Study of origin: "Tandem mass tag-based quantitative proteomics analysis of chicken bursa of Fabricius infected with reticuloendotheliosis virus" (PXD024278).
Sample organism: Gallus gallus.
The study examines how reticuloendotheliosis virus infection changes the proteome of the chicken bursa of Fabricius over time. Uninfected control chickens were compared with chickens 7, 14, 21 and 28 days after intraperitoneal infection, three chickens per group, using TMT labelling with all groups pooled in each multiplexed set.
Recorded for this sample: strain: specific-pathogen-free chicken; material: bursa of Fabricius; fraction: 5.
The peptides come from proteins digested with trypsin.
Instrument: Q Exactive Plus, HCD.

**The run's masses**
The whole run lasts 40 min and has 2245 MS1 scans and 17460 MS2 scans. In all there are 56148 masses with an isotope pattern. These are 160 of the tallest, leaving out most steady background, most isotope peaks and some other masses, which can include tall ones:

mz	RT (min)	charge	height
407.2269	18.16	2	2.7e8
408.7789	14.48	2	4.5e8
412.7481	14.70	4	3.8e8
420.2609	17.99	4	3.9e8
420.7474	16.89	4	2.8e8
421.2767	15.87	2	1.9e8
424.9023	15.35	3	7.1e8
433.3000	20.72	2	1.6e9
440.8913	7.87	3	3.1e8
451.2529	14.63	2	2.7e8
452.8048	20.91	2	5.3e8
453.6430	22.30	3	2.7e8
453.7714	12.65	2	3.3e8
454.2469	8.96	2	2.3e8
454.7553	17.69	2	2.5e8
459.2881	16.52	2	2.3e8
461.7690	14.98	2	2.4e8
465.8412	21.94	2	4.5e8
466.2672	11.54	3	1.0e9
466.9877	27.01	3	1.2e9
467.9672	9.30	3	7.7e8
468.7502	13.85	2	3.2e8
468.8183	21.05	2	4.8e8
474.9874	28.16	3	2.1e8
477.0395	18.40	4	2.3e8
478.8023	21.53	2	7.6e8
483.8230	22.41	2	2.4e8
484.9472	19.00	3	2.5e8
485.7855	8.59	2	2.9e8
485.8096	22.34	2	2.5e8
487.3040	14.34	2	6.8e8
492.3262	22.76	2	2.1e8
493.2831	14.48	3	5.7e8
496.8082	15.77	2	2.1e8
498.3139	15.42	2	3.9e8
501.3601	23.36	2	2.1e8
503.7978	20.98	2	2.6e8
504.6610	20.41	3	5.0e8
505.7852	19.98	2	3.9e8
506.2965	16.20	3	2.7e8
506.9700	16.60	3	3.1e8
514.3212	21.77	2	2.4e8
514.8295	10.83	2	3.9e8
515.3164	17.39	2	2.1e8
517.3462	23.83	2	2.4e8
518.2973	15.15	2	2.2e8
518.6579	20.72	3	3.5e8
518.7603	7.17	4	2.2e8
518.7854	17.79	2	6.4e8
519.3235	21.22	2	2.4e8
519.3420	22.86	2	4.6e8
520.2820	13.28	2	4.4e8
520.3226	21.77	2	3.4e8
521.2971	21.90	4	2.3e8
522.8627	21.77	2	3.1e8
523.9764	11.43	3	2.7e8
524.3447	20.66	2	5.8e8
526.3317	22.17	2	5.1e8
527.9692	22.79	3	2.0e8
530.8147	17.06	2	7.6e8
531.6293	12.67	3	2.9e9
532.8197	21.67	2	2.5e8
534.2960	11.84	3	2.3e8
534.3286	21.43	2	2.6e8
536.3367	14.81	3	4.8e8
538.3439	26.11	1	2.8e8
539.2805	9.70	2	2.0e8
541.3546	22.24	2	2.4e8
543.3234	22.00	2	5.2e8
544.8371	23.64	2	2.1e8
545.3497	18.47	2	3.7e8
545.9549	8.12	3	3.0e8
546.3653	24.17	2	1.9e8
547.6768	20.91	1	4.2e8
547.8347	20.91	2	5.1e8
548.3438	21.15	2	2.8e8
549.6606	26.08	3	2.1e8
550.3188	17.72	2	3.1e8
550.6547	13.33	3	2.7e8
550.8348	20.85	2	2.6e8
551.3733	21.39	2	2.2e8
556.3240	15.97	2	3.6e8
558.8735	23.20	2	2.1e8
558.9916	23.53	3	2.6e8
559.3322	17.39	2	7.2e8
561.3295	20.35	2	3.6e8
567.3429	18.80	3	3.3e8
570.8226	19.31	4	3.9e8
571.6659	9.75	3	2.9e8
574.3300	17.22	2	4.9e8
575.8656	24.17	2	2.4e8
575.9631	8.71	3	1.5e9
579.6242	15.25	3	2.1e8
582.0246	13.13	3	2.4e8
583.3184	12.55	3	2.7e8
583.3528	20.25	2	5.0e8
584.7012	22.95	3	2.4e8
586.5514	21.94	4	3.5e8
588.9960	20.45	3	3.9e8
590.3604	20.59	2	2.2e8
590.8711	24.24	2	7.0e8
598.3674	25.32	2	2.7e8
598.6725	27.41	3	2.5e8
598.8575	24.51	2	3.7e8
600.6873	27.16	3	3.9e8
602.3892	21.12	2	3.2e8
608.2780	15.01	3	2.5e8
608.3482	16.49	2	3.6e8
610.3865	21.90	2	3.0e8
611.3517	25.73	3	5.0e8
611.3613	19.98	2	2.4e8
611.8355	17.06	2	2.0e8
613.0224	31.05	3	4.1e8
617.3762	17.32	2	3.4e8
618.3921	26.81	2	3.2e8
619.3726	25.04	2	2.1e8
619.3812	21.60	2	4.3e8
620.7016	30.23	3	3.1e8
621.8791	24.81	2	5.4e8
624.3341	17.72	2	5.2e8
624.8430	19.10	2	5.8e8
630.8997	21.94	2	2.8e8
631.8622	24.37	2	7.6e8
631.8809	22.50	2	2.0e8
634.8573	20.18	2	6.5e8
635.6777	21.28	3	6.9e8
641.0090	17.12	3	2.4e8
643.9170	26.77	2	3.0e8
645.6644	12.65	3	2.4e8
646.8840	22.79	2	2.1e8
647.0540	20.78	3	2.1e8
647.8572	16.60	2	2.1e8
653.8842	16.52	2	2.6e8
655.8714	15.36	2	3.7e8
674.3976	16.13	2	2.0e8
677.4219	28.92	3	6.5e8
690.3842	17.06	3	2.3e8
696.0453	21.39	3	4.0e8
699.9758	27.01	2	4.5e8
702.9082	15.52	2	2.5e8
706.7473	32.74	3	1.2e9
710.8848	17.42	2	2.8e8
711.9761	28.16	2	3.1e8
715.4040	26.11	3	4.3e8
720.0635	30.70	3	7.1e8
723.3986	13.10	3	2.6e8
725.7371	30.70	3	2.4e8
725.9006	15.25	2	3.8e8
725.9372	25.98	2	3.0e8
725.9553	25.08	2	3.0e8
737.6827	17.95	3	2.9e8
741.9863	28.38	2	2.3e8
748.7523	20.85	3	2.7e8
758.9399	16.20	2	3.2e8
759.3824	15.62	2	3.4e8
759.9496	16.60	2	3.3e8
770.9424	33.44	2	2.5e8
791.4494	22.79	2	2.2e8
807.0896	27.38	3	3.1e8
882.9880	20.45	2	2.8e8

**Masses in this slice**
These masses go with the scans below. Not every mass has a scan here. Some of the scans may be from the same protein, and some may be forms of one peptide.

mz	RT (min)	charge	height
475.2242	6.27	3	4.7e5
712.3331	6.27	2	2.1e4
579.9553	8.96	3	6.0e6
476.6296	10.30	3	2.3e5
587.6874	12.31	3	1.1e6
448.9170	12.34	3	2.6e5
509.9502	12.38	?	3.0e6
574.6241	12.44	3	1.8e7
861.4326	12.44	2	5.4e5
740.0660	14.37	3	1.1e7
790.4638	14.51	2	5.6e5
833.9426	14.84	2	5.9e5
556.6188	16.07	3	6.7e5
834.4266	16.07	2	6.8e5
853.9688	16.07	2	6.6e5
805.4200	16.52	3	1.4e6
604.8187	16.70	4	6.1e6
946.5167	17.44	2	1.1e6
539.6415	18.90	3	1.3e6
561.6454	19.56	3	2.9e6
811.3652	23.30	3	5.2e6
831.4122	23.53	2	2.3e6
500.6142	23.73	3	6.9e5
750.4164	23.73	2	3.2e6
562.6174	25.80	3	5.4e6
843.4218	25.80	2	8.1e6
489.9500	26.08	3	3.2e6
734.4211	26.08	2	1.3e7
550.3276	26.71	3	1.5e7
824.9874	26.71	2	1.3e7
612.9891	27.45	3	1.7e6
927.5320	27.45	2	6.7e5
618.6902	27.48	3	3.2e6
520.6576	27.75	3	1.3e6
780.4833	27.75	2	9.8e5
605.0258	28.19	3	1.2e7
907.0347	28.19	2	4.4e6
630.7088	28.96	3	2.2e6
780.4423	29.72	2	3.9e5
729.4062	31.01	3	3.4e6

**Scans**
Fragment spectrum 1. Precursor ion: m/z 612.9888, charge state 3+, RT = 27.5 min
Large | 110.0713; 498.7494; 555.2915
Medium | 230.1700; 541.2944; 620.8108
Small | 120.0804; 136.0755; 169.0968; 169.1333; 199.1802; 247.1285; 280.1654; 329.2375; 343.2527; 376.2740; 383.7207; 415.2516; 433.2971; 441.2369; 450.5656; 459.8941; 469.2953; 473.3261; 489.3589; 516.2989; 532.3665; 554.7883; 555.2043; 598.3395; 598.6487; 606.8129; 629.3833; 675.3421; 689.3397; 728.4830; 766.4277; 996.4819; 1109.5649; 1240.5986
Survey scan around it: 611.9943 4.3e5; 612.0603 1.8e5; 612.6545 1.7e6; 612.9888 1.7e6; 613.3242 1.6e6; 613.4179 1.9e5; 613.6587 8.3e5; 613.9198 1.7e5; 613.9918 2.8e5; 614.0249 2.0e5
Suggested sequence: [+229.1629]-NATLHDDLMHVIID as its M+1 isotope (0.99)
Peak annotations: imm(H) at 110.0713, tag ion at 230.1700, y(2) at 247.1285, b(5)^2 at 383.7207, b(2) at 415.2516, b(6)^2 at 441.2369, b(7)^2 at 498.7494, b(3) at 516.2989, b(8)^2 at 555.2915, b(9)^2 at 620.8108, b(4) at 629.3833, b(10)^2 at 689.3397, b(5) at 766.4277, b(7) at 996.4819, b(8) at 1109.5649, b(9) at 1240.5986

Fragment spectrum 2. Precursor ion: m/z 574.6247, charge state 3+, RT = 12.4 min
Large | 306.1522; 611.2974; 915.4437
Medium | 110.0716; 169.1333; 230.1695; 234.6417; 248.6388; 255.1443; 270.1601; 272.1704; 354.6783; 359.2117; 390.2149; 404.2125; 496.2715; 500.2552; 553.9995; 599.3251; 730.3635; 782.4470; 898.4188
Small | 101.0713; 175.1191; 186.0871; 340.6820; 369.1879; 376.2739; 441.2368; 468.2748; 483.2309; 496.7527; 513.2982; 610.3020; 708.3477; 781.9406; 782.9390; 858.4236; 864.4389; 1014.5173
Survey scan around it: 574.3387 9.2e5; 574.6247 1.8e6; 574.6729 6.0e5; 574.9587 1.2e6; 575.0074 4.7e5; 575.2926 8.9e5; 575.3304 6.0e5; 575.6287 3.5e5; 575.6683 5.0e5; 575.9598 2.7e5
Suggested sequence: [+229.1629]-EHDPVGQMVNNPR (0.99)
Peak annotations: imm(Q) at 101.0713, imm(H) at 110.0716, y(1) at 175.1191, internal-GQ at 186.0871, tag ion at 230.1695, b(2)^2 at 248.6388, y(2)-17 at 255.1443, y(2) at 272.1704, b(3)^2 at 306.1522, b(4)^2 at 354.6783, b(1) at 359.2117, y(3)-17 at 369.1879, b(5)^2 at 404.2125, a(2) at 468.2748, y(4)-17 at 483.2309, b(2) at 496.2715, b(7)^2 at 496.7527, y(4) at 500.2552, y(5) at 599.3251, b(3) at 611.2974, b(4) at 708.3477, y(6) at 730.3635, y(7) at 858.4236, b(6) at 864.4389, y(8)-17 at 898.4188, y(8) at 915.4437, y(9) at 1014.5173

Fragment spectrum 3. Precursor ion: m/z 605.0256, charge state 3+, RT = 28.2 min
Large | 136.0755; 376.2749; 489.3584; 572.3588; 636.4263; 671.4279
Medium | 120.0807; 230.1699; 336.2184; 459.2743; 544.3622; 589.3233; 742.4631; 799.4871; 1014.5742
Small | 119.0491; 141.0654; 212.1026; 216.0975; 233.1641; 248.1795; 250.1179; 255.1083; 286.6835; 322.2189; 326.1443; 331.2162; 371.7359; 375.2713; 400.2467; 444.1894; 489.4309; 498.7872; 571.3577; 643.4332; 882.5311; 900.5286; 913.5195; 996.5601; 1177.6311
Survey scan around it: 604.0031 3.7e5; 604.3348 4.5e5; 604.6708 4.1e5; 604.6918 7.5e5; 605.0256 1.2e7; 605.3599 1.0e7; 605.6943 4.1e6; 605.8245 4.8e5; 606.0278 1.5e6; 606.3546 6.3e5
Suggested sequence: [+229.1629]-TQLVAGTNYFIK[+229.1629] (0.99)
Peak annotations: imm(F) at 120.0807, imm(Y) at 136.0755, internal-TN at 216.0975, tag ion at 230.1699, b(1) at 331.2162, y(1) at 376.2749, y(4)^2 at 400.2467, b(2) at 459.2743, y(2) at 489.3584, y(6)-18^2 at 498.7872, a(3) at 544.3622, b(3) at 572.3588, y(3) at 636.4263, a(4) at 643.4332, b(4) at 671.4279, b(5) at 742.4631, b(6) at 799.4871, b(7) at 900.5286, b(8)-18 at 996.5601, b(8) at 1014.5742, b(9) at 1177.6311

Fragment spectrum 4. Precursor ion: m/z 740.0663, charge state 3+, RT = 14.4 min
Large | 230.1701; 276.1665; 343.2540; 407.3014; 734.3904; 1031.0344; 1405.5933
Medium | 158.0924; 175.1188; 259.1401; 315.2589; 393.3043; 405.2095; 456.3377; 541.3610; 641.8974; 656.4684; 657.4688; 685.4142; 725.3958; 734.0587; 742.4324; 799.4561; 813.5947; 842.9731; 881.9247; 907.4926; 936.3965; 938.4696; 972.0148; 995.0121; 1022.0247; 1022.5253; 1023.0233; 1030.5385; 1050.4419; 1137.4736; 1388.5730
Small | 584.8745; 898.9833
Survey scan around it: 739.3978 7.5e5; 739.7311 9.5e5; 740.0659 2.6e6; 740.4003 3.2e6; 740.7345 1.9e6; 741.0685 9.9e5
Suggested sequence: [+229.1629]-LIK[+229.1629]PGNSNSNNSEETR (0.99)
Peak annotations: y(1)-17 at 158.0924, y(1) at 175.1188, tag ion at 230.1701, y(2)-17 at 259.1401, y(2) at 276.1665, a(1) at 315.2589, b(1) at 343.2540, y(3) at 405.2095, b(3)^2 at 407.3014, b(2) at 456.3377, b(6)^2 at 541.3610, b(7)^2 at 584.8745, b(8)^2 at 641.8974, b(9)^2 at 685.4142, parent-18^3 at 734.0587, parent-17^3 at 734.3904, b(10)^2 at 742.4324, b(11)^2 at 799.4561, b(3) at 813.5947, b(12)^2 at 842.9731, y(14)^2 at 881.9247, b(13)-17^2 at 898.9833, b(13)^2 at 907.4926, y(8) at 936.3965, y(15)^2 at 938.4696, b(14)^2 at 972.0148, y(9) at 1050.4419, y(10) at 1137.4736, y(13)-17 at 1388.5730, y(13) at 1405.5933

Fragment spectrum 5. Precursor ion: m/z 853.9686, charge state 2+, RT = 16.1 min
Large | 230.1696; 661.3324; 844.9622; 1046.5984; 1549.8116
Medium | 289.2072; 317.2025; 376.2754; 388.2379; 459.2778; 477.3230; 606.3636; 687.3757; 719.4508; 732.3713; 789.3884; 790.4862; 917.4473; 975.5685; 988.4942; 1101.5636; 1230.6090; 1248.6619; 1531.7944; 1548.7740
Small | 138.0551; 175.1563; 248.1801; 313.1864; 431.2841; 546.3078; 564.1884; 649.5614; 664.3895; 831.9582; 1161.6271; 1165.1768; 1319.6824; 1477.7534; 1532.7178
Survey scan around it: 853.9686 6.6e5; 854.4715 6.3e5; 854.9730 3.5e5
Suggested sequence: [+229.1629]-SAASDAGQALETK[+229.1629] (0.99)
Peak annotations: tag ion at 230.1696, a(1) at 289.2072, internal-QAL at 313.1864, b(1) at 317.2025, y(1) at 376.2754, b(2) at 388.2379, a(3) at 431.2841, b(3) at 459.2778, y(2) at 477.3230, b(4) at 546.3078, y(3) at 606.3636, b(5) at 661.3324, y(4) at 719.4508, b(6) at 732.3713, b(7) at 789.3884, y(5) at 790.4862, parent-18^2 at 844.9622, b(8) at 917.4473, y(7) at 975.5685, b(9) at 988.4942, y(8) at 1046.5984, b(10) at 1101.5636, y(9) at 1161.6271, b(11) at 1230.6090, y(10) at 1248.6619, y(11) at 1319.6824

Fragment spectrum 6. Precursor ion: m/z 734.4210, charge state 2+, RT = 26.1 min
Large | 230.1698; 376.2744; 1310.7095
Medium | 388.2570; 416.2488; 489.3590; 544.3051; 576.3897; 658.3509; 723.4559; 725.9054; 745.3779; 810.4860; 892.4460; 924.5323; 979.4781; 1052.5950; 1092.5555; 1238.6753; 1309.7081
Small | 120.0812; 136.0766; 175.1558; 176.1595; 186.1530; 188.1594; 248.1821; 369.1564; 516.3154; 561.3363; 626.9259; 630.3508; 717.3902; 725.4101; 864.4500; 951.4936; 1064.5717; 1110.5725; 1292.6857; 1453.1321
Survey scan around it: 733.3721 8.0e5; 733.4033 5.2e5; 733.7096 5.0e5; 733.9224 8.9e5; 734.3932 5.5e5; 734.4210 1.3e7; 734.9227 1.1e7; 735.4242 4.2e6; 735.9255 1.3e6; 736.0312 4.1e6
Suggested sequence: [+229.1629]-WQNSFSIK[+229.1629] (0.99)
Peak annotations: imm(F) at 120.0812, tag ion at 230.1698, y(1) at 376.2744, a(1) at 388.2570, b(1) at 416.2488, y(2) at 489.3590, a(2) at 516.3154, b(2) at 544.3051, y(3) at 576.3897, a(3) at 630.3508, b(3) at 658.3509, y(4) at 723.4559, parent-18^2 at 725.4101, parent-17^2 at 725.9054, b(4) at 745.3779, y(5) at 810.4860, a(5) at 864.4500, b(5) at 892.4460, y(6) at 924.5323, b(6) at 979.4781, y(7) at 1052.5950, a(7) at 1064.5717, b(7) at 1092.5555

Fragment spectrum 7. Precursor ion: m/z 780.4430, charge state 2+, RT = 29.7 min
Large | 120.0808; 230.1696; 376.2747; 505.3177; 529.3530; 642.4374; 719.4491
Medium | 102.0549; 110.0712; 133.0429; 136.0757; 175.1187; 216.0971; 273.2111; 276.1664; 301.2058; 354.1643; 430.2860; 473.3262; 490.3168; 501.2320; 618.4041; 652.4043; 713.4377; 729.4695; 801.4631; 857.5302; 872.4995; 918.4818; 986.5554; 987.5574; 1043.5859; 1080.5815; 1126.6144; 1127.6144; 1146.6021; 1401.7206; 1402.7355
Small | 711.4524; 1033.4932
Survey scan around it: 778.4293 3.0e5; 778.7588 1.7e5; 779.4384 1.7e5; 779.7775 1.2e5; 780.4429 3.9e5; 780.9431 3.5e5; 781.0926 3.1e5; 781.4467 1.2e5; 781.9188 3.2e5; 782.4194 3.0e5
Suggested sequence: [+229.1629]-ALLDALQGC[+57.0215]TLR (0.90)
Peak annotations: imm(C(cam)) at 133.0429, y(1) at 175.1187, tag ion at 230.1696, a(1) at 273.2111, b(1) at 301.2058, b(5) at 713.4377, y(8) at 918.4818, y(9) at 1033.4932, y(10) at 1146.6021

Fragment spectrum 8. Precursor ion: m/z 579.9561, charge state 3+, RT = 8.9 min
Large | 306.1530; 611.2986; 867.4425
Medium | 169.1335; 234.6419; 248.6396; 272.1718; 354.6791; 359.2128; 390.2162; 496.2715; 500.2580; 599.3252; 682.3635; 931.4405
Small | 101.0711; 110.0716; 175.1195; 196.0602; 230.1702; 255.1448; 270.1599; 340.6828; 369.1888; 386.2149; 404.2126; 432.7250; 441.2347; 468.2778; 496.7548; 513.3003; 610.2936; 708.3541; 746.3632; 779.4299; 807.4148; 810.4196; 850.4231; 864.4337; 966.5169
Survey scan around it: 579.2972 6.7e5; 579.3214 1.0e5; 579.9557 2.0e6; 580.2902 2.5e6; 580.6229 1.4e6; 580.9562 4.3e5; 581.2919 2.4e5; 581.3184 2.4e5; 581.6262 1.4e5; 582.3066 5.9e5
Compared with scan 2, this peptide measures about 15.99 Da heavier. The peaks in common include that scan's b(4)^2, b(5)^2, b(6), b(7)^2, y(1), y(2), y(4) and y(5). Shifted by that mass: scan 2's y(6) to 746.3632, y(8) to 931.4405.
Suggested sequence: [+229.1629]-EHDPVGQM[+15.9949]VNNPR (0.99)
Peak annotations: imm(Q) at 101.0711, imm(H) at 110.0716, y(1) at 175.1195, tag ion at 230.1702, b(2)^2 at 248.6396, y(2)-17 at 255.1448, y(2) at 272.1718, b(3)^2 at 306.1530, b(4)^2 at 354.6791, b(1) at 359.2128, y(3)-17 at 369.1888, y(3) at 386.2149, b(5)^2 at 404.2126, b(6)^2 at 432.7250, a(2) at 468.2778, b(2) at 496.2715, b(7)^2 at 496.7548, y(4) at 500.2580, y(5) at 599.3252, b(3) at 611.2986, y(6)-64 at 682.3635, b(4) at 708.3541, y(6) at 746.3632, a(5) at 779.4299, b(5) at 807.4148, y(7)-64 at 810.4196, b(6) at 864.4337, y(8)-64 at 867.4425, y(8) at 931.4405, y(9)-64 at 966.5169

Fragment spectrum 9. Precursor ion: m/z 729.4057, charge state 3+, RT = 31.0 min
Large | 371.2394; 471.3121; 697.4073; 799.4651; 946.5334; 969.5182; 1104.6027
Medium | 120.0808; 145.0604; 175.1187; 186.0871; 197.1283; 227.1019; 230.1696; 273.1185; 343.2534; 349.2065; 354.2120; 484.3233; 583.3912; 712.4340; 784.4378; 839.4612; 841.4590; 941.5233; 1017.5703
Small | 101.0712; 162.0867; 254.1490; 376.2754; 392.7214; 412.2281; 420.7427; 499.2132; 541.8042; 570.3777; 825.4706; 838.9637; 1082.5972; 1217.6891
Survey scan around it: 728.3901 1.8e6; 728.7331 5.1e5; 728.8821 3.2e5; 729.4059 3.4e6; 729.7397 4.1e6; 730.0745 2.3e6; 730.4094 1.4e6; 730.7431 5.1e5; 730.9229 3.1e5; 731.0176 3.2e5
Suggested sequence: [+229.1629]-LQPESGQISAFSEVLPVR (0.99)
Peak annotations: imm(Q) at 101.0712, imm(F) at 120.0808, internal-SG at 145.0604, y(1) at 175.1187, internal-GQ at 186.0871, internal-PV at 197.1283, internal-PE at 227.1019, tag ion at 230.1696, internal-SGQ at 273.1185, b(1) at 343.2534, y(3)-17 at 354.2120, y(3) at 371.2394, b(2) at 471.3121, y(4) at 484.3233, internal-PESGQ at 499.2132, y(5) at 583.3912, b(4) at 697.4073, y(6) at 712.4340, b(5) at 784.4378, y(7) at 799.4651, b(6) at 841.4590, a(7) at 941.5233, y(8) at 946.5334, b(7) at 969.5182, y(9) at 1017.5703, b(8) at 1082.5972, y(10) at 1104.6027, y(11) at 1217.6891

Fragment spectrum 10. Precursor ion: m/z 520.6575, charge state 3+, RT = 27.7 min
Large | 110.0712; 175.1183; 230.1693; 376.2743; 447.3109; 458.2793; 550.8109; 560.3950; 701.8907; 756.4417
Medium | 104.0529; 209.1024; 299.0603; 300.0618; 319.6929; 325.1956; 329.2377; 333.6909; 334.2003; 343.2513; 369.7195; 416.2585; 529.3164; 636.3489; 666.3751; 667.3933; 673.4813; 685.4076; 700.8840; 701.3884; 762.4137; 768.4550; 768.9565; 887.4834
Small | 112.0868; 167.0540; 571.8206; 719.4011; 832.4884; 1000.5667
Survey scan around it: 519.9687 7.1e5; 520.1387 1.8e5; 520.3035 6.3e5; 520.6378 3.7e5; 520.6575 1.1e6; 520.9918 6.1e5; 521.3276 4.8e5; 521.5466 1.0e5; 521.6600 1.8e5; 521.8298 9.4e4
Suggested sequence: [+229.1629]-VPATSAMLIAK[+229.1629] (0.99)
Peak annotations: imm(M) at 104.0529, tag ion at 230.1693, b(1) at 329.2377, y(1) at 376.2743, y(2) at 447.3109, y(3) at 560.3950, b(5)-18 at 667.3933, y(4) at 673.4813, b(5) at 685.4076, b(6) at 756.4417, b(7) at 887.4834, b(8) at 1000.5667

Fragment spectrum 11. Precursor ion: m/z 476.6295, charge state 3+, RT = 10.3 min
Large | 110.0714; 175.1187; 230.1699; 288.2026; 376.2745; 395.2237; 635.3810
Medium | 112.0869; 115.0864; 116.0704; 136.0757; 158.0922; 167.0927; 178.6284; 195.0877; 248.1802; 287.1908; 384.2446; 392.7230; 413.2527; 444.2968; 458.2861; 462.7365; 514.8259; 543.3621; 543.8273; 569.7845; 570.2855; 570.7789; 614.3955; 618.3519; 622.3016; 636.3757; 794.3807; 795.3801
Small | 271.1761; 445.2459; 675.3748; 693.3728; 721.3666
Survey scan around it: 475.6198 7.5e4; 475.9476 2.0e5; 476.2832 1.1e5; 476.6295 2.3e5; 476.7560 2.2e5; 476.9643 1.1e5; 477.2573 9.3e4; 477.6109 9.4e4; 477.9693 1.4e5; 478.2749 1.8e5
Suggested sequence: unknown

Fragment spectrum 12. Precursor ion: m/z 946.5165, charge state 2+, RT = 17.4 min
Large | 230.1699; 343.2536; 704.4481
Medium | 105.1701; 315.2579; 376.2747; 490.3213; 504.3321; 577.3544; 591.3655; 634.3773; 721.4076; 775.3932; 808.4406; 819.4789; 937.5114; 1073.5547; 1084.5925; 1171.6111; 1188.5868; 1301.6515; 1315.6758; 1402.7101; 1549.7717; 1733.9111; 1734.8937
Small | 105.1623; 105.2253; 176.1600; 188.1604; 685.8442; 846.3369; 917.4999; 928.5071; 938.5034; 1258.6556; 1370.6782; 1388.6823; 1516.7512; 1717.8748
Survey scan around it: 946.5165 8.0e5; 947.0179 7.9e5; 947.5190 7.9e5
Suggested sequence: [+229.1629]-IFSGSSHQDLSQK[+229.1629] (0.99)
Peak annotations: tag ion at 230.1699, a(1) at 315.2579, b(1) at 343.2536, y(1) at 376.2747, b(2) at 490.3213, y(2) at 504.3321, b(3) at 577.3544, y(3) at 591.3655, b(4) at 634.3773, b(11)-18^2 at 685.8442, y(4) at 704.4481, b(5) at 721.4076, y(12)^2 at 775.3932, b(6) at 808.4406, y(5) at 819.4789, parent-18^2 at 937.5114, b(8) at 1073.5547, y(7) at 1084.5925, y(8) at 1171.6111, b(9) at 1188.5868, y(9) at 1258.6556, b(10) at 1301.6515, y(10) at 1315.6758, b(11)-18 at 1370.6782, b(11) at 1388.6823, y(11) at 1402.7101, b(12) at 1516.7512, y(12) at 1549.7717

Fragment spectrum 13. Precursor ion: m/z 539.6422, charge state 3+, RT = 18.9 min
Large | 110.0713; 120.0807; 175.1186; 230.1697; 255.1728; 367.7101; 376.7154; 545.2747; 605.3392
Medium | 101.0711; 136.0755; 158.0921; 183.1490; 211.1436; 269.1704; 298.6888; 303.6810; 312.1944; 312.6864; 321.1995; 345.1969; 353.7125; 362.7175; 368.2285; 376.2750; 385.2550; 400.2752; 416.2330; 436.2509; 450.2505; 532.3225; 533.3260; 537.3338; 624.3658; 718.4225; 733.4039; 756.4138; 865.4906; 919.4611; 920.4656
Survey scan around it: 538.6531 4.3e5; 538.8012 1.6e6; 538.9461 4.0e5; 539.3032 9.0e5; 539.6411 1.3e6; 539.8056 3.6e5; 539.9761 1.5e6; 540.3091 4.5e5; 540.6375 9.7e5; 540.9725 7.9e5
Suggested sequence: no peptide assigned

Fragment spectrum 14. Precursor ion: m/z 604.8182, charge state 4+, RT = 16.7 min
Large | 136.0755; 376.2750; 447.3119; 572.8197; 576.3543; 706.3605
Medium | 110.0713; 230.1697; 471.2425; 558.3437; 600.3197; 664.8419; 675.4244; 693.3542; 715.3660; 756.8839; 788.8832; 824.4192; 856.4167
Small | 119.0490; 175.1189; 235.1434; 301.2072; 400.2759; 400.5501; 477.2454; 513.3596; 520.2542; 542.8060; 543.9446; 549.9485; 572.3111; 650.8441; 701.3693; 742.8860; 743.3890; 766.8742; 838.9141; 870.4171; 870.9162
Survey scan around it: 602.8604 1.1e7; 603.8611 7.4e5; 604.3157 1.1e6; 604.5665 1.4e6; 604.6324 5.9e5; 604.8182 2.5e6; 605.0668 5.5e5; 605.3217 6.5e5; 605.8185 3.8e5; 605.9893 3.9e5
Suggested sequence: [+229.1629]-AVIHYRDDETM[+15.9949]YVEAK[+229.1629] as its M+2 isotope (0.99)
Peak annotations: imm(H) at 110.0713, imm(Y) at 136.0755, tag ion at 230.1697, b(1) at 301.2072, y(1) at 376.2750, b(2) at 400.2759, b(8)^3 at 400.5501, y(2) at 447.3119, b(10)^3 at 477.2454, b(3) at 513.3596, b(7)^2 at 542.8060, y(3)-18 at 558.3437, y(3) at 576.3543, b(8)^2 at 600.3197, b(9)^2 at 664.8419, y(4) at 675.4244, b(10)-18^2 at 706.3605, b(10)^2 at 715.3660, b(11)^2 at 788.8832, b(12)^2 at 870.4171, b(12)^2 13C at 870.9162

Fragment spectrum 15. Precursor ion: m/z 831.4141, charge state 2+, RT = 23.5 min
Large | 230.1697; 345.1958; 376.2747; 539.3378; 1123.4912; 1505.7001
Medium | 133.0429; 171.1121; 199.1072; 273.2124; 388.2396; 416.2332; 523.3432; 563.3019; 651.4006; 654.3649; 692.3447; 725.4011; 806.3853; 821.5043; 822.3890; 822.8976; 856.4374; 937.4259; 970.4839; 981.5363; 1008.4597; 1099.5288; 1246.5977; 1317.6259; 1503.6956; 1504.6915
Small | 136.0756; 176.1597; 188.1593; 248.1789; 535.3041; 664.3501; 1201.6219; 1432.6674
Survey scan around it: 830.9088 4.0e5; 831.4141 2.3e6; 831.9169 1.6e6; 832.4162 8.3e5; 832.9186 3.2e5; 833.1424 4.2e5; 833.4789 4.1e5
Suggested sequence: [+229.1629]-DAFENMADYK[+229.1629] (0.99)
Peak annotations: imm(Y) at 136.0756, tag ion at 230.1697, b(1) at 345.1958, y(1) at 376.2747, a(2) at 388.2396, b(2) at 416.2332, a(3) at 535.3041, y(2) at 539.3378, b(3) at 563.3019, y(3) at 654.3649, a(4) at 664.3501, b(4) at 692.3447, y(4) at 725.4011, b(5) at 806.3853, parent-17^2 at 822.8976, y(5) at 856.4374, b(6) at 937.4259, y(6) at 970.4839, b(7) at 1008.4597, y(7) at 1099.5288, b(8) at 1123.4912, y(8) at 1246.5977, y(9) at 1317.6259

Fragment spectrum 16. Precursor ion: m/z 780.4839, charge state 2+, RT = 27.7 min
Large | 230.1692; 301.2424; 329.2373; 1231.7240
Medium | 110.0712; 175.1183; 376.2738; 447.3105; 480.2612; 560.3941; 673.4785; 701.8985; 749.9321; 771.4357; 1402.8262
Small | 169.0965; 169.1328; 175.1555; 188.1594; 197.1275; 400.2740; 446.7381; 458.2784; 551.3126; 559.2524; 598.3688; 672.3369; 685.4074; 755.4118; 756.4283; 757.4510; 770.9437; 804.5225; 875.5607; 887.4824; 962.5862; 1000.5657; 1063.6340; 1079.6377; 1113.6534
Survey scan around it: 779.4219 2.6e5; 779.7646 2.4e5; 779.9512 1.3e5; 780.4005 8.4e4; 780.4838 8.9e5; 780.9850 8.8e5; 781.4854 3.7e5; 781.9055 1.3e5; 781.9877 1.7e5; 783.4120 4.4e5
Same neutral mass as scan 10, at another charge and at about the same time. The peaks in common include that scan's b(1), b(5), b(7), b(8), y(1), y(2), y(3) and y(4).
Suggested sequence: [+229.1629]-VPATSAMLIAK[+229.1629] (0.99)
Peak annotations: internal-PA at 169.0965, tag ion at 230.1692, a(1) at 301.2424, b(1) at 329.2373, y(1) at 376.2738, y(2) at 447.3105, internal-PATSAM at 559.2524, y(3) at 560.3941, b(4) at 598.3688, y(4) at 673.4785, b(5) at 685.4074, y(5) at 804.5225, y(6) at 875.5607, b(7) at 887.4824, y(7) at 962.5862, b(8) at 1000.5657, y(8) at 1063.6340, b(9) at 1113.6534, y(10) at 1231.7240

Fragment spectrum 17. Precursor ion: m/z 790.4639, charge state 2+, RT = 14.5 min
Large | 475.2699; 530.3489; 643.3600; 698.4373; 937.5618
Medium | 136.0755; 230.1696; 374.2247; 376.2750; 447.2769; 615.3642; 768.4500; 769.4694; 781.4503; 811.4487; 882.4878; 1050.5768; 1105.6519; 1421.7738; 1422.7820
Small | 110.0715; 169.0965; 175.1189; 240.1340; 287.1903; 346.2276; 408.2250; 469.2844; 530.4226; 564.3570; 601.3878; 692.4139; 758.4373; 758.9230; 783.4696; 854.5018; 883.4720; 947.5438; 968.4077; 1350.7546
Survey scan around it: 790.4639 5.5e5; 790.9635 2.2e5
Suggested sequence: [+229.1629]-GSTPAPAAPAPGK[+229.1629] (0.99)
Peak annotations: internal-PA at 169.0965, tag ion at 230.1696, internal-APA at 240.1340, b(1) at 287.1903, a(2) at 346.2276, b(2) at 374.2247, y(1) at 376.2750, internal-PAPAA at 408.2250, a(3) at 447.2769, y(8)^2 at 469.2844, b(3) at 475.2699, y(3) at 530.3489, y(4) at 601.3878, a(5) at 615.3642, b(5) at 643.3600, y(5) at 698.4373, y(6) at 769.4694, parent-18^2 at 781.4503, b(7) at 811.4487, b(8) at 882.4878, y(8) at 937.5618, b(10) at 1050.5768, y(10) at 1105.6519

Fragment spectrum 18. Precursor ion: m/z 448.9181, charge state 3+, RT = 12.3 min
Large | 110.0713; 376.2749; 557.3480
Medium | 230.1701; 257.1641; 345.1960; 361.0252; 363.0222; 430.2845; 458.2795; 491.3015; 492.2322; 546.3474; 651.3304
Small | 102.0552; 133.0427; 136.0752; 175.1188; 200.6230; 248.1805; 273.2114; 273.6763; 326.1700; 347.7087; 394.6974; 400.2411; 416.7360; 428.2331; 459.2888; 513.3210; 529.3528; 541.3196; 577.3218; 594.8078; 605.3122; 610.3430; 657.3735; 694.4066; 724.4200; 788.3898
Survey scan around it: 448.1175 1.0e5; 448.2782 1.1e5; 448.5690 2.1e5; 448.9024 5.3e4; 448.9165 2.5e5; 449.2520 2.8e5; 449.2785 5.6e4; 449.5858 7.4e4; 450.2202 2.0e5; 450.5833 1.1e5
Suggested sequence: [+229.1629]-DIVHC[+57.0215]DK[+229.1629] (0.99)
Peak annotations: imm(H) at 110.0713, imm(C(cam)) at 133.0427, tag ion at 230.1701, y(3)^2 at 326.1700, b(1) at 345.1960, b(4)^2 at 347.7087, y(1) at 376.2749, y(4)^2 at 394.6974, a(2) at 430.2845, b(2) at 458.2795, y(2) at 491.3015, a(3) at 529.3528, b(3) at 557.3480, y(3) at 651.3304, b(4) at 694.4066, y(4) at 788.3898

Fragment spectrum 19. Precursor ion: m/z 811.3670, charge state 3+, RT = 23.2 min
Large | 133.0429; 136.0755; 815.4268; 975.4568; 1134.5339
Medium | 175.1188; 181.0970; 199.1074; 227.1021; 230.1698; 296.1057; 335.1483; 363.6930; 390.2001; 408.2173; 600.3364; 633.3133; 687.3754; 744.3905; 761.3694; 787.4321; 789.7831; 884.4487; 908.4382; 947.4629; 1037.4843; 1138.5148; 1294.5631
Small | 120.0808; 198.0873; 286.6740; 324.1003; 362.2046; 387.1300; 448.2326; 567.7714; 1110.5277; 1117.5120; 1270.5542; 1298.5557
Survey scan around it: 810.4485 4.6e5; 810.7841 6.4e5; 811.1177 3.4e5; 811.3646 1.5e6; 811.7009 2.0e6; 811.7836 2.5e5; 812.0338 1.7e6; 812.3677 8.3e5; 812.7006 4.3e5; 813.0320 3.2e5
Suggested sequence: [+229.1629]-C[+57.0215]PLSGAC[+57.0215]YC[+57.0215]PEFQGQIC[+57.0215]R (0.99)
Peak annotations: imm(F) at 120.0808, imm(C(cam)) at 133.0429, imm(Y) at 136.0755, y(1) at 175.1188, internal-PE-28 at 199.1074, internal-PE at 227.1021, tag ion at 230.1698, internal-C[+57.0215]Y-28 at 296.1057, internal-C[+57.0215]Y at 324.1003, y(2) at 335.1483, a(1) at 362.2046, internal-C[+57.0215]PE at 387.1300, b(1) at 390.2001, y(3) at 448.2326, y(9)^2 at 567.7714, b(3) at 600.3364, y(5) at 633.3133, b(5) at 744.3905, y(6) at 761.3694, a(6) at 787.4321, b(6) at 815.4268, y(7) at 908.4382, a(7) at 947.4629, b(7) at 975.4568, y(8) at 1037.4843, a(8) at 1110.5277, y(9)-17 at 1117.5120, y(9) at 1134.5339, b(8) at 1138.5148, a(9) at 1270.5542, y(10) at 1294.5631, b(9) at 1298.5557

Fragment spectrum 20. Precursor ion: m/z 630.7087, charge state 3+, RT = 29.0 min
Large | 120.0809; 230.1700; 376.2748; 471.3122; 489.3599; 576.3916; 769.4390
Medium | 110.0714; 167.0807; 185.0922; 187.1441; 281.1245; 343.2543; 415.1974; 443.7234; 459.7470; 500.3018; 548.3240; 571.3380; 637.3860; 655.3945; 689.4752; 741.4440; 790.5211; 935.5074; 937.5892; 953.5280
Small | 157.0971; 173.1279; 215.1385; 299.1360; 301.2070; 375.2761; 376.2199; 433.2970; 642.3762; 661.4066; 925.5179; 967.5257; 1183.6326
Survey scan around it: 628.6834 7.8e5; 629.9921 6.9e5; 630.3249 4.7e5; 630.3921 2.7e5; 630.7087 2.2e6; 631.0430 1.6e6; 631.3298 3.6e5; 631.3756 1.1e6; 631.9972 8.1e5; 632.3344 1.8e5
Suggested sequence: [+229.1629]-IQPSNPSFTLSLK[+229.1629] (0.99)
Peak annotations: imm(F) at 120.0809, internal-PS-28 at 157.0971, internal-PS-18 at 167.0807, internal-PS at 185.0922, internal-TL-28 at 187.1441, internal-TL at 215.1385, tag ion at 230.1700, internal-PSN-18 at 281.1245, internal-PSN at 299.1360, b(1) at 343.2543, y(1) at 376.2748, b(2) at 471.3122, y(2) at 489.3599, y(3) at 576.3916, b(4)-18 at 637.3860, b(4) at 655.3945, y(4) at 689.4752, a(5) at 741.4440, b(5) at 769.4390, y(5) at 790.5211, b(7)-18 at 935.5074, y(6) at 937.5892, b(7) at 953.5280, b(9)-18 at 1183.6326

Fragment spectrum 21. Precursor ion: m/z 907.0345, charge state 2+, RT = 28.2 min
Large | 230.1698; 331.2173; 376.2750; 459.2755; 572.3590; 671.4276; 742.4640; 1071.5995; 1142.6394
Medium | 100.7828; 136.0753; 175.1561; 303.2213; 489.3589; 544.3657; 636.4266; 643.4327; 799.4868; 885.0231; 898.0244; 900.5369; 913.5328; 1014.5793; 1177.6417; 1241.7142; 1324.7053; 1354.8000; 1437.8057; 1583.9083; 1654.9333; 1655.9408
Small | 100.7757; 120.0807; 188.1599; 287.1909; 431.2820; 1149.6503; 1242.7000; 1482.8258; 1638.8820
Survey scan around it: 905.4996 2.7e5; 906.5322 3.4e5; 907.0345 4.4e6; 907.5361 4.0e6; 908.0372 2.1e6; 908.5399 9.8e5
Same neutral mass as scan 3, in a different charge state and at about the same time. Recurring here: that scan's b(5), b(6), b(7), b(8), b(9), y(1), y(2) and y(3).
Suggested sequence: [+229.1629]-TQLVAGTNYFIK[+229.1629] (0.99)
Peak annotations: imm(F) at 120.0807, imm(Y) at 136.0753, tag ion at 230.1698, a(1) at 303.2213, b(1) at 331.2173, y(1) at 376.2750, a(2) at 431.2820, b(2) at 459.2755, y(2) at 489.3589, a(3) at 544.3657, b(3) at 572.3590, y(3) at 636.4266, a(4) at 643.4327, b(4) at 671.4276, b(5) at 742.4640, b(6) at 799.4868, parent-18^2 at 898.0244, b(7) at 900.5369, y(5) at 913.5328, b(8) at 1014.5793, y(7) at 1071.5995, y(8) at 1142.6394, a(9) at 1149.6503, b(9) at 1177.6417, y(9) at 1241.7142, b(10) at 1324.7053, y(10) at 1354.8000

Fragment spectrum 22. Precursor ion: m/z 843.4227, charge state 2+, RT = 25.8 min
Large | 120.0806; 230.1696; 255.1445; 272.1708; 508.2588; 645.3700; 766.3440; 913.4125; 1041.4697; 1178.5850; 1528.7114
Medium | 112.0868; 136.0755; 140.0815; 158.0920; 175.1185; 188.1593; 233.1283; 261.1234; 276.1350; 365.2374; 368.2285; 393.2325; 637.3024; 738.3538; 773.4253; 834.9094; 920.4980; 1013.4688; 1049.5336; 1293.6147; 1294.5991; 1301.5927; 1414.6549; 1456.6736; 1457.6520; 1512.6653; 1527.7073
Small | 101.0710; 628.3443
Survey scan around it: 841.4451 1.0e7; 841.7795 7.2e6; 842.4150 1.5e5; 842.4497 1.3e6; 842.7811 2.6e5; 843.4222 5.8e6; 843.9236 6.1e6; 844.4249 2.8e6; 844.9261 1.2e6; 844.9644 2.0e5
Suggested sequence: [+229.1629]-YDEEFQPYLPR (0.99)
Peak annotations: imm(Q) at 101.0710, imm(R-17) at 112.0868, imm(F) at 120.0806, imm(Y) at 136.0755, y(1)-17 at 158.0920, y(1) at 175.1185, tag ion at 230.1696, internal-PY-28 at 233.1283, y(2)-17 at 255.1445, internal-PY at 261.1234, y(2) at 272.1708, internal-FQ at 276.1350, a(1) at 365.2374, y(3)-17 at 368.2285, b(1) at 393.2325, b(2) at 508.2588, y(5)-17 at 628.3443, b(3) at 637.3024, y(5) at 645.3700, a(4) at 738.3538, b(4) at 766.3440, y(6) at 773.4253, parent-17^2 at 834.9094, b(5) at 913.4125, y(7) at 920.4980, a(6) at 1013.4688, b(6) at 1041.4697, y(8) at 1049.5336, y(9) at 1178.5850, y(10) at 1293.6147, b(8) at 1301.5927

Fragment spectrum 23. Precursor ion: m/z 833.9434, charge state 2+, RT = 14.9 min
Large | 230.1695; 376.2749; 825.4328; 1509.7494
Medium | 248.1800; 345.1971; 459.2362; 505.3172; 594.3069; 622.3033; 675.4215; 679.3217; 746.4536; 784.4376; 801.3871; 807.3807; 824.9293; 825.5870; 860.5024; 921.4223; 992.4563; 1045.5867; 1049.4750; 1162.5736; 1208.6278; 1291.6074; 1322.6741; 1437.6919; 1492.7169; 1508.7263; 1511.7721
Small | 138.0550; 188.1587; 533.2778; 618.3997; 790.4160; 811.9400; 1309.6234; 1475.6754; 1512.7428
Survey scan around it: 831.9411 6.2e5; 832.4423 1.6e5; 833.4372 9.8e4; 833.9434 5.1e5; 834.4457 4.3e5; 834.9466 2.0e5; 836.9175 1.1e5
Suggested sequence: [+229.1629]-DNYGQNAGIEK[+229.1629] (0.99)
Peak annotations: tag ion at 230.1695, b(1) at 345.1971, y(1) at 376.2749, b(2) at 459.2362, y(2) at 505.3172, a(3) at 594.3069, y(3) at 618.3997, b(3) at 622.3033, y(4) at 675.4215, b(4) at 679.3217, y(5) at 746.4536, b(5) at 807.3807, parent-18^2 at 824.9293, parent-17^2 at 825.4328, y(6) at 860.5024, b(6) at 921.4223, b(7) at 992.4563, y(8) at 1045.5867, b(8) at 1049.4750, b(9) at 1162.5736, y(9) at 1208.6278, b(10) at 1291.6074, y(10) at 1322.6741

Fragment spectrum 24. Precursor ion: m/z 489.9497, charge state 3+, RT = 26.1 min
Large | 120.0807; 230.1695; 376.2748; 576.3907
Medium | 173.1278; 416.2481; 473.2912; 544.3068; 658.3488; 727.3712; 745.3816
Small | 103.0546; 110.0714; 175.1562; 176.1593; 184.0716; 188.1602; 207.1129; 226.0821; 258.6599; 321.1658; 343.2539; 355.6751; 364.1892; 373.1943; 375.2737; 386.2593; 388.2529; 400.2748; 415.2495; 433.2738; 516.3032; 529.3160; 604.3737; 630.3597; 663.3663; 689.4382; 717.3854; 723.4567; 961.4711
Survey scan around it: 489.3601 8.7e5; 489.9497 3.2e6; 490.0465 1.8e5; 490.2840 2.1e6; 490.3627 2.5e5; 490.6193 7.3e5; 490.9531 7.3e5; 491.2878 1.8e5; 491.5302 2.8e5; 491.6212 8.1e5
The same neutral mass as scan 6, at another charge and at about the same time. The peaks in common include scan 6's b(1), b(2), b(3), b(4), y(1), y(3) and y(4).
Suggested sequence: [+229.1629]-WQNSFSIK[+229.1629] (0.99)
Peak annotations: imm(F) at 120.0807, tag ion at 230.1695, y(1) at 376.2748, a(1) at 388.2529, b(1) at 416.2481, b(2) at 544.3068, y(3) at 576.3907, a(3) at 630.3597, b(3) at 658.3488, a(4) at 717.3854, y(4) at 723.4567, b(4)-18 at 727.3712, b(4) at 745.3816, b(6)-18 at 961.4711

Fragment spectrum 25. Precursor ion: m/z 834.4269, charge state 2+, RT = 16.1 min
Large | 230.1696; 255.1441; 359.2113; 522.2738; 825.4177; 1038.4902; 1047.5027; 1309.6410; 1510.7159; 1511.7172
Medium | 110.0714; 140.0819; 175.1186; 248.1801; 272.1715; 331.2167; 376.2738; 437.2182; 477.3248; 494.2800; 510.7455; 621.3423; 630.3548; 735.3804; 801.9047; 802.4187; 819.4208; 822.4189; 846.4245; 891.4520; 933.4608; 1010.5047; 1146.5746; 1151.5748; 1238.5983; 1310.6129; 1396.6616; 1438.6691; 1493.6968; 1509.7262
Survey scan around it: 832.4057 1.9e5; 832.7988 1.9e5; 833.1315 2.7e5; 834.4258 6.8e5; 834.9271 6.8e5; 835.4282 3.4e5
Suggested sequence: [+229.1629]-EYVNSSELSASPR (0.99)
Peak annotations: y(1) at 175.1186, tag ion at 230.1696, y(2)-17 at 255.1441, y(2) at 272.1715, a(1) at 331.2167, b(1) at 359.2113, a(2) at 494.2800, b(2) at 522.2738, b(3) at 621.3423, y(6) at 630.3548, b(4) at 735.3804, b(5) at 822.4189, parent-18^2 at 825.4177, y(8) at 846.4245, y(9) at 933.4608, b(7) at 1038.4902, y(10) at 1047.5027, y(11) at 1146.5746, b(8) at 1151.5748, b(9) at 1238.5983, b(10) at 1309.6410, b(11) at 1396.6616

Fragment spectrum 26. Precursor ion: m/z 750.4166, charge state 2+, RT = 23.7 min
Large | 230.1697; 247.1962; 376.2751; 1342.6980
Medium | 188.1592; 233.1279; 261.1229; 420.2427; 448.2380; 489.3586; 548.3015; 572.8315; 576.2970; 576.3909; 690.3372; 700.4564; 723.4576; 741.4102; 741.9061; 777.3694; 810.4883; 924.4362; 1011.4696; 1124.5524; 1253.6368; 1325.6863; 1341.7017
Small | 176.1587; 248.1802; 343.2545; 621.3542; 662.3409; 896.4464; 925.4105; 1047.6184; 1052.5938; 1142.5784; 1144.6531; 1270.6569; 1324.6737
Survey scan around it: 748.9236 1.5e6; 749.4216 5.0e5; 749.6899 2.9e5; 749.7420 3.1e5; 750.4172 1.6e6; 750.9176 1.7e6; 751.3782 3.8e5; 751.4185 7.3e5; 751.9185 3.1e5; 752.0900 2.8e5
Relative to scan 6, this peptide measures about 31.99 Da heavier. Recurring here: that scan's y(1), y(2), y(3), y(4), y(5) and y(7). Moved by the same mass: that scan's b(1) to 448.2380, b(2) to 576.2970, b(3) to 690.3372, b(4) to 777.3694, b(5) to 924.4362.
Suggested sequence: [+229.1629]-W[+31.9898]QNSFSIK[+229.1629] (0.90)
Peak annotations: tag ion at 230.1697, y(1) at 376.2751, a(1) at 420.2427, b(1) at 448.2380, y(2) at 489.3586, a(2) at 548.3015, b(2) at 576.2970, y(3) at 576.3909, a(3) at 662.3409, b(3) at 690.3372, y(4) at 723.4576, parent-18^2 at 741.4102, parent-17^2 at 741.9061, b(4) at 777.3694, y(5) at 810.4883, a(5) at 896.4464, b(5) at 924.4362, b(6) at 1011.4696, y(7) at 1052.5938, b(7) at 1124.5524

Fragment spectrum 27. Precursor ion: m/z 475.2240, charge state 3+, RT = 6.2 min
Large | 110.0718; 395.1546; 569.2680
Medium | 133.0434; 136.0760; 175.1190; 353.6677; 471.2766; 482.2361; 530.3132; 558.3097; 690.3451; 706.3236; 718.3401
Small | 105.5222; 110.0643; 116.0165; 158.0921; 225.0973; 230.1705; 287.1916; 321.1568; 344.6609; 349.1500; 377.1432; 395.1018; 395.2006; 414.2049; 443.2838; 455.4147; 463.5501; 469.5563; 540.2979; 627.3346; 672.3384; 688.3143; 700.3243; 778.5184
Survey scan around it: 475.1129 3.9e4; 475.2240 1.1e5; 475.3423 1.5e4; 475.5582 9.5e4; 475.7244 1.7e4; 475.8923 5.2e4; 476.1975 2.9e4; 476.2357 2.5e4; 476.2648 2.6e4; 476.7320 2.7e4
Suggested sequence: [+229.1629]-GPSSC[+57.0215]HSSGYR (0.99)
Peak annotations: imm(H) at 110.0718, imm(C(cam)) at 133.0434, imm(Y) at 136.0760, y(1)-17 at 158.0921, y(1) at 175.1190, internal-HS at 225.0973, tag ion at 230.1705, b(1) at 287.1916, y(2)-17 at 321.1568, y(6)-18^2 at 344.6609, y(6)^2 at 353.6677, internal-SSGY at 395.1546, y(3) at 395.2006, a(3) at 443.2838, b(3) at 471.2766, y(4) at 482.2361, a(4) at 530.3132, b(4)-18 at 540.2979, b(4) at 558.3097, y(5) at 569.2680, y(6)-18 at 688.3143, a(5) at 690.3451, b(5)-18 at 700.3243, y(6) at 706.3236, b(5) at 718.3401

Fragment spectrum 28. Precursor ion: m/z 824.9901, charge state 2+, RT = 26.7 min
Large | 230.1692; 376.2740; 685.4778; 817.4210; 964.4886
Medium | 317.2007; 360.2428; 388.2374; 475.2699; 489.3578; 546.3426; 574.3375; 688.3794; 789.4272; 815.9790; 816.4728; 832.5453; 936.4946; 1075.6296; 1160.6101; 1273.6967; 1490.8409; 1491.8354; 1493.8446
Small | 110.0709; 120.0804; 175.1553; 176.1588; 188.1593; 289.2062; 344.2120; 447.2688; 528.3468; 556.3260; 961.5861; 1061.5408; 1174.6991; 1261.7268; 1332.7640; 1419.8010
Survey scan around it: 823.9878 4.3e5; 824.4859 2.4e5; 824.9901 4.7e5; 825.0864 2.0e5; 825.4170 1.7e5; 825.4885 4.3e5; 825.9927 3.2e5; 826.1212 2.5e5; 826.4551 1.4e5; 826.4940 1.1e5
Suggested sequence: [+229.1629]-SASVNEFPVLK[+229.1629] (0.99)
Peak annotations: imm(F) at 120.0804, tag ion at 230.1692, a(1) at 289.2062, b(1) at 317.2007, a(2) at 360.2428, y(1) at 376.2740, b(2) at 388.2374, b(3) at 475.2699, y(2) at 489.3578, a(4) at 546.3426, b(4)-18 at 556.3260, b(4) at 574.3375, y(4) at 685.4778, b(5) at 688.3794, a(6) at 789.4272, parent-18^2 at 815.9790, parent-17^2 at 816.4728, b(6) at 817.4210, y(5) at 832.5453, a(7) at 936.4946, y(6) at 961.5861, b(7) at 964.4886, b(8) at 1061.5408, y(7) at 1075.6296, b(9) at 1160.6101, y(8) at 1174.6991, y(9) at 1261.7268, b(10) at 1273.6967, y(10) at 1332.7640

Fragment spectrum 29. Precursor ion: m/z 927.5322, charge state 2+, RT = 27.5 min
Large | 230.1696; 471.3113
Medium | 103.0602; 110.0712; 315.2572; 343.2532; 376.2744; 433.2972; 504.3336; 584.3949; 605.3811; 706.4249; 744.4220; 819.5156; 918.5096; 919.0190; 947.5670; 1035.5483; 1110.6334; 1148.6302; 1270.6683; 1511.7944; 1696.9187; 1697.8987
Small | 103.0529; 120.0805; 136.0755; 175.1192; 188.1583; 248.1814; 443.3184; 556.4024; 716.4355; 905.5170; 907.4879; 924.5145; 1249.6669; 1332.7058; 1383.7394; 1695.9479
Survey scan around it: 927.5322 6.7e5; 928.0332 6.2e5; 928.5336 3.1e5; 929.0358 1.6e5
Suggested sequence: [+229.1629]-LQLC[+57.0215]YQLTTAGK[+229.1629] (0.99)
Peak annotations: imm(Y) at 136.0755, tag ion at 230.1696, a(1) at 315.2572, b(1) at 343.2532, y(1) at 376.2744, y(2) at 433.2972, a(2) at 443.3184, b(2) at 471.3113, y(3) at 504.3336, a(3) at 556.4024, b(3) at 584.3949, y(4) at 605.3811, y(5) at 706.4249, a(4) at 716.4355, b(4) at 744.4220, y(6) at 819.5156, b(5) at 907.4879, parent-17^2 at 919.0190, y(7) at 947.5670, b(6) at 1035.5483, y(8) at 1110.6334, b(7) at 1148.6302, b(8) at 1249.6669, y(9) at 1270.6683, b(9)-18 at 1332.7058, y(10) at 1383.7394, y(11) at 1511.7944

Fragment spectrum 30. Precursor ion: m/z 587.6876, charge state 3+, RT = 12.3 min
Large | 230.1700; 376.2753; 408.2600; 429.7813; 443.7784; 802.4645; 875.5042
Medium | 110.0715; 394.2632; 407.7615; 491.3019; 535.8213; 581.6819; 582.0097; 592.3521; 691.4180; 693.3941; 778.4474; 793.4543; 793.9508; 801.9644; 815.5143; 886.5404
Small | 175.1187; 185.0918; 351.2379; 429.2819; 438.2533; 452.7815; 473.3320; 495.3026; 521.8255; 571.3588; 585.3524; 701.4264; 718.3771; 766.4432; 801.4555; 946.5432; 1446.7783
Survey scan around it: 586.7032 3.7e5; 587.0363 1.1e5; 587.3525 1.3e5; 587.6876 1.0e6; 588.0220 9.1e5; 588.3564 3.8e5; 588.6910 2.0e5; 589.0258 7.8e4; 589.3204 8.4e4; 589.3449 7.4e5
Suggested sequence: [+229.1629]-K[+229.1629]NNAPSVTDK[+229.1629] (0.99)
Peak annotations: internal-PS at 185.0918, tag ion at 230.1700, b(2)^2 at 351.2379, y(1) at 376.2753, b(3)^2 at 408.2600, y(6)^2 at 438.2533, b(4)^2 at 443.7784, y(2) at 491.3019, b(6)^2 at 535.8213, parent-18^3 at 581.6819, parent-17^3 at 582.0097, b(7)^2 at 585.3524, y(3) at 592.3521, y(4) at 691.4180, b(9)^2 at 693.3941, y(5) at 778.4474, b(3) at 815.5143, y(6) at 875.5042, b(4) at 886.5404, y(7) at 946.5432

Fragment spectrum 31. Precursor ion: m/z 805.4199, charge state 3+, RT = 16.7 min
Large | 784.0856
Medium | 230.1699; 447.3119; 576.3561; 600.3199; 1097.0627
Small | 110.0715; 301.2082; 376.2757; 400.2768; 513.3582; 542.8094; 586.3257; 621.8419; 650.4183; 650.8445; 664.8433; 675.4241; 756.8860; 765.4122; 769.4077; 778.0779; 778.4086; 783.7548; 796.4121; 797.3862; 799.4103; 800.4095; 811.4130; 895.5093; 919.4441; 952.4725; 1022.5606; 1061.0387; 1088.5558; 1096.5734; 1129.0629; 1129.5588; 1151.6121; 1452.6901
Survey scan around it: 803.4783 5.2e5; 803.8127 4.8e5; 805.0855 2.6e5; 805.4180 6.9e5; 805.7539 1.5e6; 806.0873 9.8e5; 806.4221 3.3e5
Suggested sequence: [+229.1629]-AVIHYRDDETM[+15.9949]YVEAK[+229.1629] (0.99)
Peak annotations: imm(H) at 110.0715, tag ion at 230.1699, b(1) at 301.2082, y(1) at 376.2757, b(2) at 400.2768, y(2) at 447.3119, b(3) at 513.3582, b(7)^2 at 542.8094, y(3) at 576.3561, b(8)^2 at 600.3199, b(4) at 650.4183, b(9)^2 at 664.8433, y(4) at 675.4241, parent-64^3 at 784.0856, parent-18^3 at 799.4103, y(8)-64 at 1151.6121

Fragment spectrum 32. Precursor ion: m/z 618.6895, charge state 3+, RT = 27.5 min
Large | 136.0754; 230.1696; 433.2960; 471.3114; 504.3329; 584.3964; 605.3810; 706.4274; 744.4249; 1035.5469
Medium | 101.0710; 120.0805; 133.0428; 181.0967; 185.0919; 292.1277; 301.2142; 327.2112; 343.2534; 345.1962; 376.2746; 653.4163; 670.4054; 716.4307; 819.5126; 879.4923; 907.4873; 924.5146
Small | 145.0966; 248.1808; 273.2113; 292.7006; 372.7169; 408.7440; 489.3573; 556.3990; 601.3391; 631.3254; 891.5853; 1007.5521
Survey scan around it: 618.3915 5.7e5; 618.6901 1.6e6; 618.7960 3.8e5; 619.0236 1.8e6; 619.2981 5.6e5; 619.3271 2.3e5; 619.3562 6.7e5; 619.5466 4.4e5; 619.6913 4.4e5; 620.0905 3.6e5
The same neutral mass as scan 29, in a different charge state and at about the same time. Recurring here: scan 29's b(5), b(6), y(1), y(2), y(3), y(4), y(5) and y(6).
Suggested sequence: [+229.1629]-LQLC[+57.0215]YQLTTAGK[+229.1629] (0.99)
Peak annotations: imm(Q) at 101.0710, imm(C(cam)) at 133.0428, imm(Y) at 136.0754, tag ion at 230.1696, internal-YQ at 292.1277, b(1) at 343.2534, y(1) at 376.2746, y(2) at 433.2960, b(2) at 471.3114, y(3) at 504.3329, a(3) at 556.3990, b(3) at 584.3964, y(4) at 605.3810, y(5) at 706.4274, a(4) at 716.4307, b(4) at 744.4249, y(6) at 819.5126, a(5) at 879.4923, b(5) at 907.4873, a(6) at 1007.5521, b(6) at 1035.5469

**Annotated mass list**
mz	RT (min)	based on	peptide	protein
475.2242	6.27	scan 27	[+229.1629]-GPSSC[+57.0215]HSSGYR	ZNF185
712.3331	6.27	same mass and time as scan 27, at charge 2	[+229.1629]-GPSSC[+57.0215]HSSGYR	ZNF185
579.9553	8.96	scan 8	[+229.1629]-EHDPVGQM[+15.9949]VNNPR	CSE1L
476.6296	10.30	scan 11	unlabelled	-
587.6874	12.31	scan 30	[+229.1629]-K[+229.1629]NNAPSVTDK[+229.1629]	RNF213
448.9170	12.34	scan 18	[+229.1629]-DIVHC[+57.0215]DK[+229.1629]	ZNF185
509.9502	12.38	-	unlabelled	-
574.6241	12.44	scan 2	[+229.1629]-EHDPVGQMVNNPR	CSE1L
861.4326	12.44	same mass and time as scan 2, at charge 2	[+229.1629]-EHDPVGQMVNNPR	CSE1L
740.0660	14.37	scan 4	[+229.1629]-LIK[+229.1629]PGNSNSNNSEETR	MUC13
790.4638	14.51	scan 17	[+229.1629]-GSTPAPAAPAPGK[+229.1629]	JMJD1C
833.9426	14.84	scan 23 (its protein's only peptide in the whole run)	[+229.1629]-DNYGQNAGIEK[+229.1629]	A2ML2 (rests on one peptide)
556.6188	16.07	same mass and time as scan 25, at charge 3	[+229.1629]-EYVNSSELSASPR	ZNF185
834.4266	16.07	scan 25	[+229.1629]-EYVNSSELSASPR	ZNF185
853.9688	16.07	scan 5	[+229.1629]-SAASDAGQALETK[+229.1629]	RNF213
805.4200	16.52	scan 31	[+229.1629]-AVIHYRDDETM[+15.9949]YVEAK[+229.1629]	ARPC2
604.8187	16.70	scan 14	[+229.1629]-AVIHYRDDETM[+15.9949]YVEAK[+229.1629] as its M+2 isotope	ARPC2
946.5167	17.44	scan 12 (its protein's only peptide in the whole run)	[+229.1629]-IFSGSSHQDLSQK[+229.1629]	PRPS1L1 (rests on one peptide)
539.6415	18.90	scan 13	unlabelled	-
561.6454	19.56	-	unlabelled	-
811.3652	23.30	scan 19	[+229.1629]-C[+57.0215]PLSGAC[+57.0215]YC[+57.0215]PEFQGQIC[+57.0215]R	COPA
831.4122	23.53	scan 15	[+229.1629]-DAFENMADYK[+229.1629]	MUC13
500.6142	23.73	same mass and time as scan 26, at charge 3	[+229.1629]-W[+31.9898]QNSFSIK[+229.1629]	UBE2V1
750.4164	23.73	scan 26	[+229.1629]-W[+31.9898]QNSFSIK[+229.1629]	UBE2V1
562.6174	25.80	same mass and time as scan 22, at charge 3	[+229.1629]-YDEEFQPYLPR	CSE1L
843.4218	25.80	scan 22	[+229.1629]-YDEEFQPYLPR	CSE1L
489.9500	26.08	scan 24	[+229.1629]-WQNSFSIK[+229.1629]	UBE2V1
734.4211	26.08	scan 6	[+229.1629]-WQNSFSIK[+229.1629]	UBE2V1
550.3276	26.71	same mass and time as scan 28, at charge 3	[+229.1629]-SASVNEFPVLK[+229.1629]	CSE1L
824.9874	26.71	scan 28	[+229.1629]-SASVNEFPVLK[+229.1629]	CSE1L
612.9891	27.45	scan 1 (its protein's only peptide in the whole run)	[+229.1629]-NATLHDDLMHVIID as its M+1 isotope	ATAD1 (rests on one peptide)
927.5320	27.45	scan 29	[+229.1629]-LQLC[+57.0215]YQLTTAGK[+229.1629]	COPA
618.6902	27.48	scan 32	[+229.1629]-LQLC[+57.0215]YQLTTAGK[+229.1629]	COPA
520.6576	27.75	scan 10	[+229.1629]-VPATSAMLIAK[+229.1629]	RNF213
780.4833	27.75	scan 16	[+229.1629]-VPATSAMLIAK[+229.1629]	RNF213
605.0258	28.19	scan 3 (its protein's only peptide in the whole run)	[+229.1629]-TQLVAGTNYFIK[+229.1629]	CSTB (rests on one peptide)
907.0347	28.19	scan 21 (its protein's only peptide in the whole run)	[+229.1629]-TQLVAGTNYFIK[+229.1629]	CSTB (rests on one peptide)
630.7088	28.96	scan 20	[+229.1629]-IQPSNPSFTLSLK[+229.1629]	AP1B1
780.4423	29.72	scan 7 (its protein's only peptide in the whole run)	[+229.1629]-ALLDALQGC[+57.0215]TLR	TYK2 (rests on one peptide)
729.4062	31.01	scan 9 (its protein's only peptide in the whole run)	[+229.1629]-LQPESGQISAFSEVLPVR	Protein AAR2 homolog (Q5ZJ10) (rests on one peptide)

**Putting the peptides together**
- Scans 2, 8, 22 and 28: 3 peptides of Exportin-2 (CSE1L, A0A8V0ZVB3). These scans cover residues 299-309, 488-498 and 930-942 of its 988 residues.
- Scans 4 and 15: 2 peptides of Mucin 13, cell surface associated (MUC13, A0A8V0ZD76). These scans cover residues 375-384 and 577-592 of its 647 residues.
- Scans 5, 10, 16 and 30: 3 peptides of RING-type E3 ubiquitin transferase (RNF213, A0A8V1ALH0). These scans cover residues 301-313, 426-435 and 930-940 of its 5223 residues.
- Scans 18, 25 and 27: 3 peptides of Zinc finger protein 185 with LIM domain (ZNF185, A0A8V0YIF5). These scans cover residues 119-129, 772-784 and 868-874 of its 880 residues.
- Scans 19, 29 and 32: 2 peptides of Coatomer subunit alpha (COPA, H9L3L2). These scans cover residues 1010-1021 and 1185-1202 of its 1224 residues.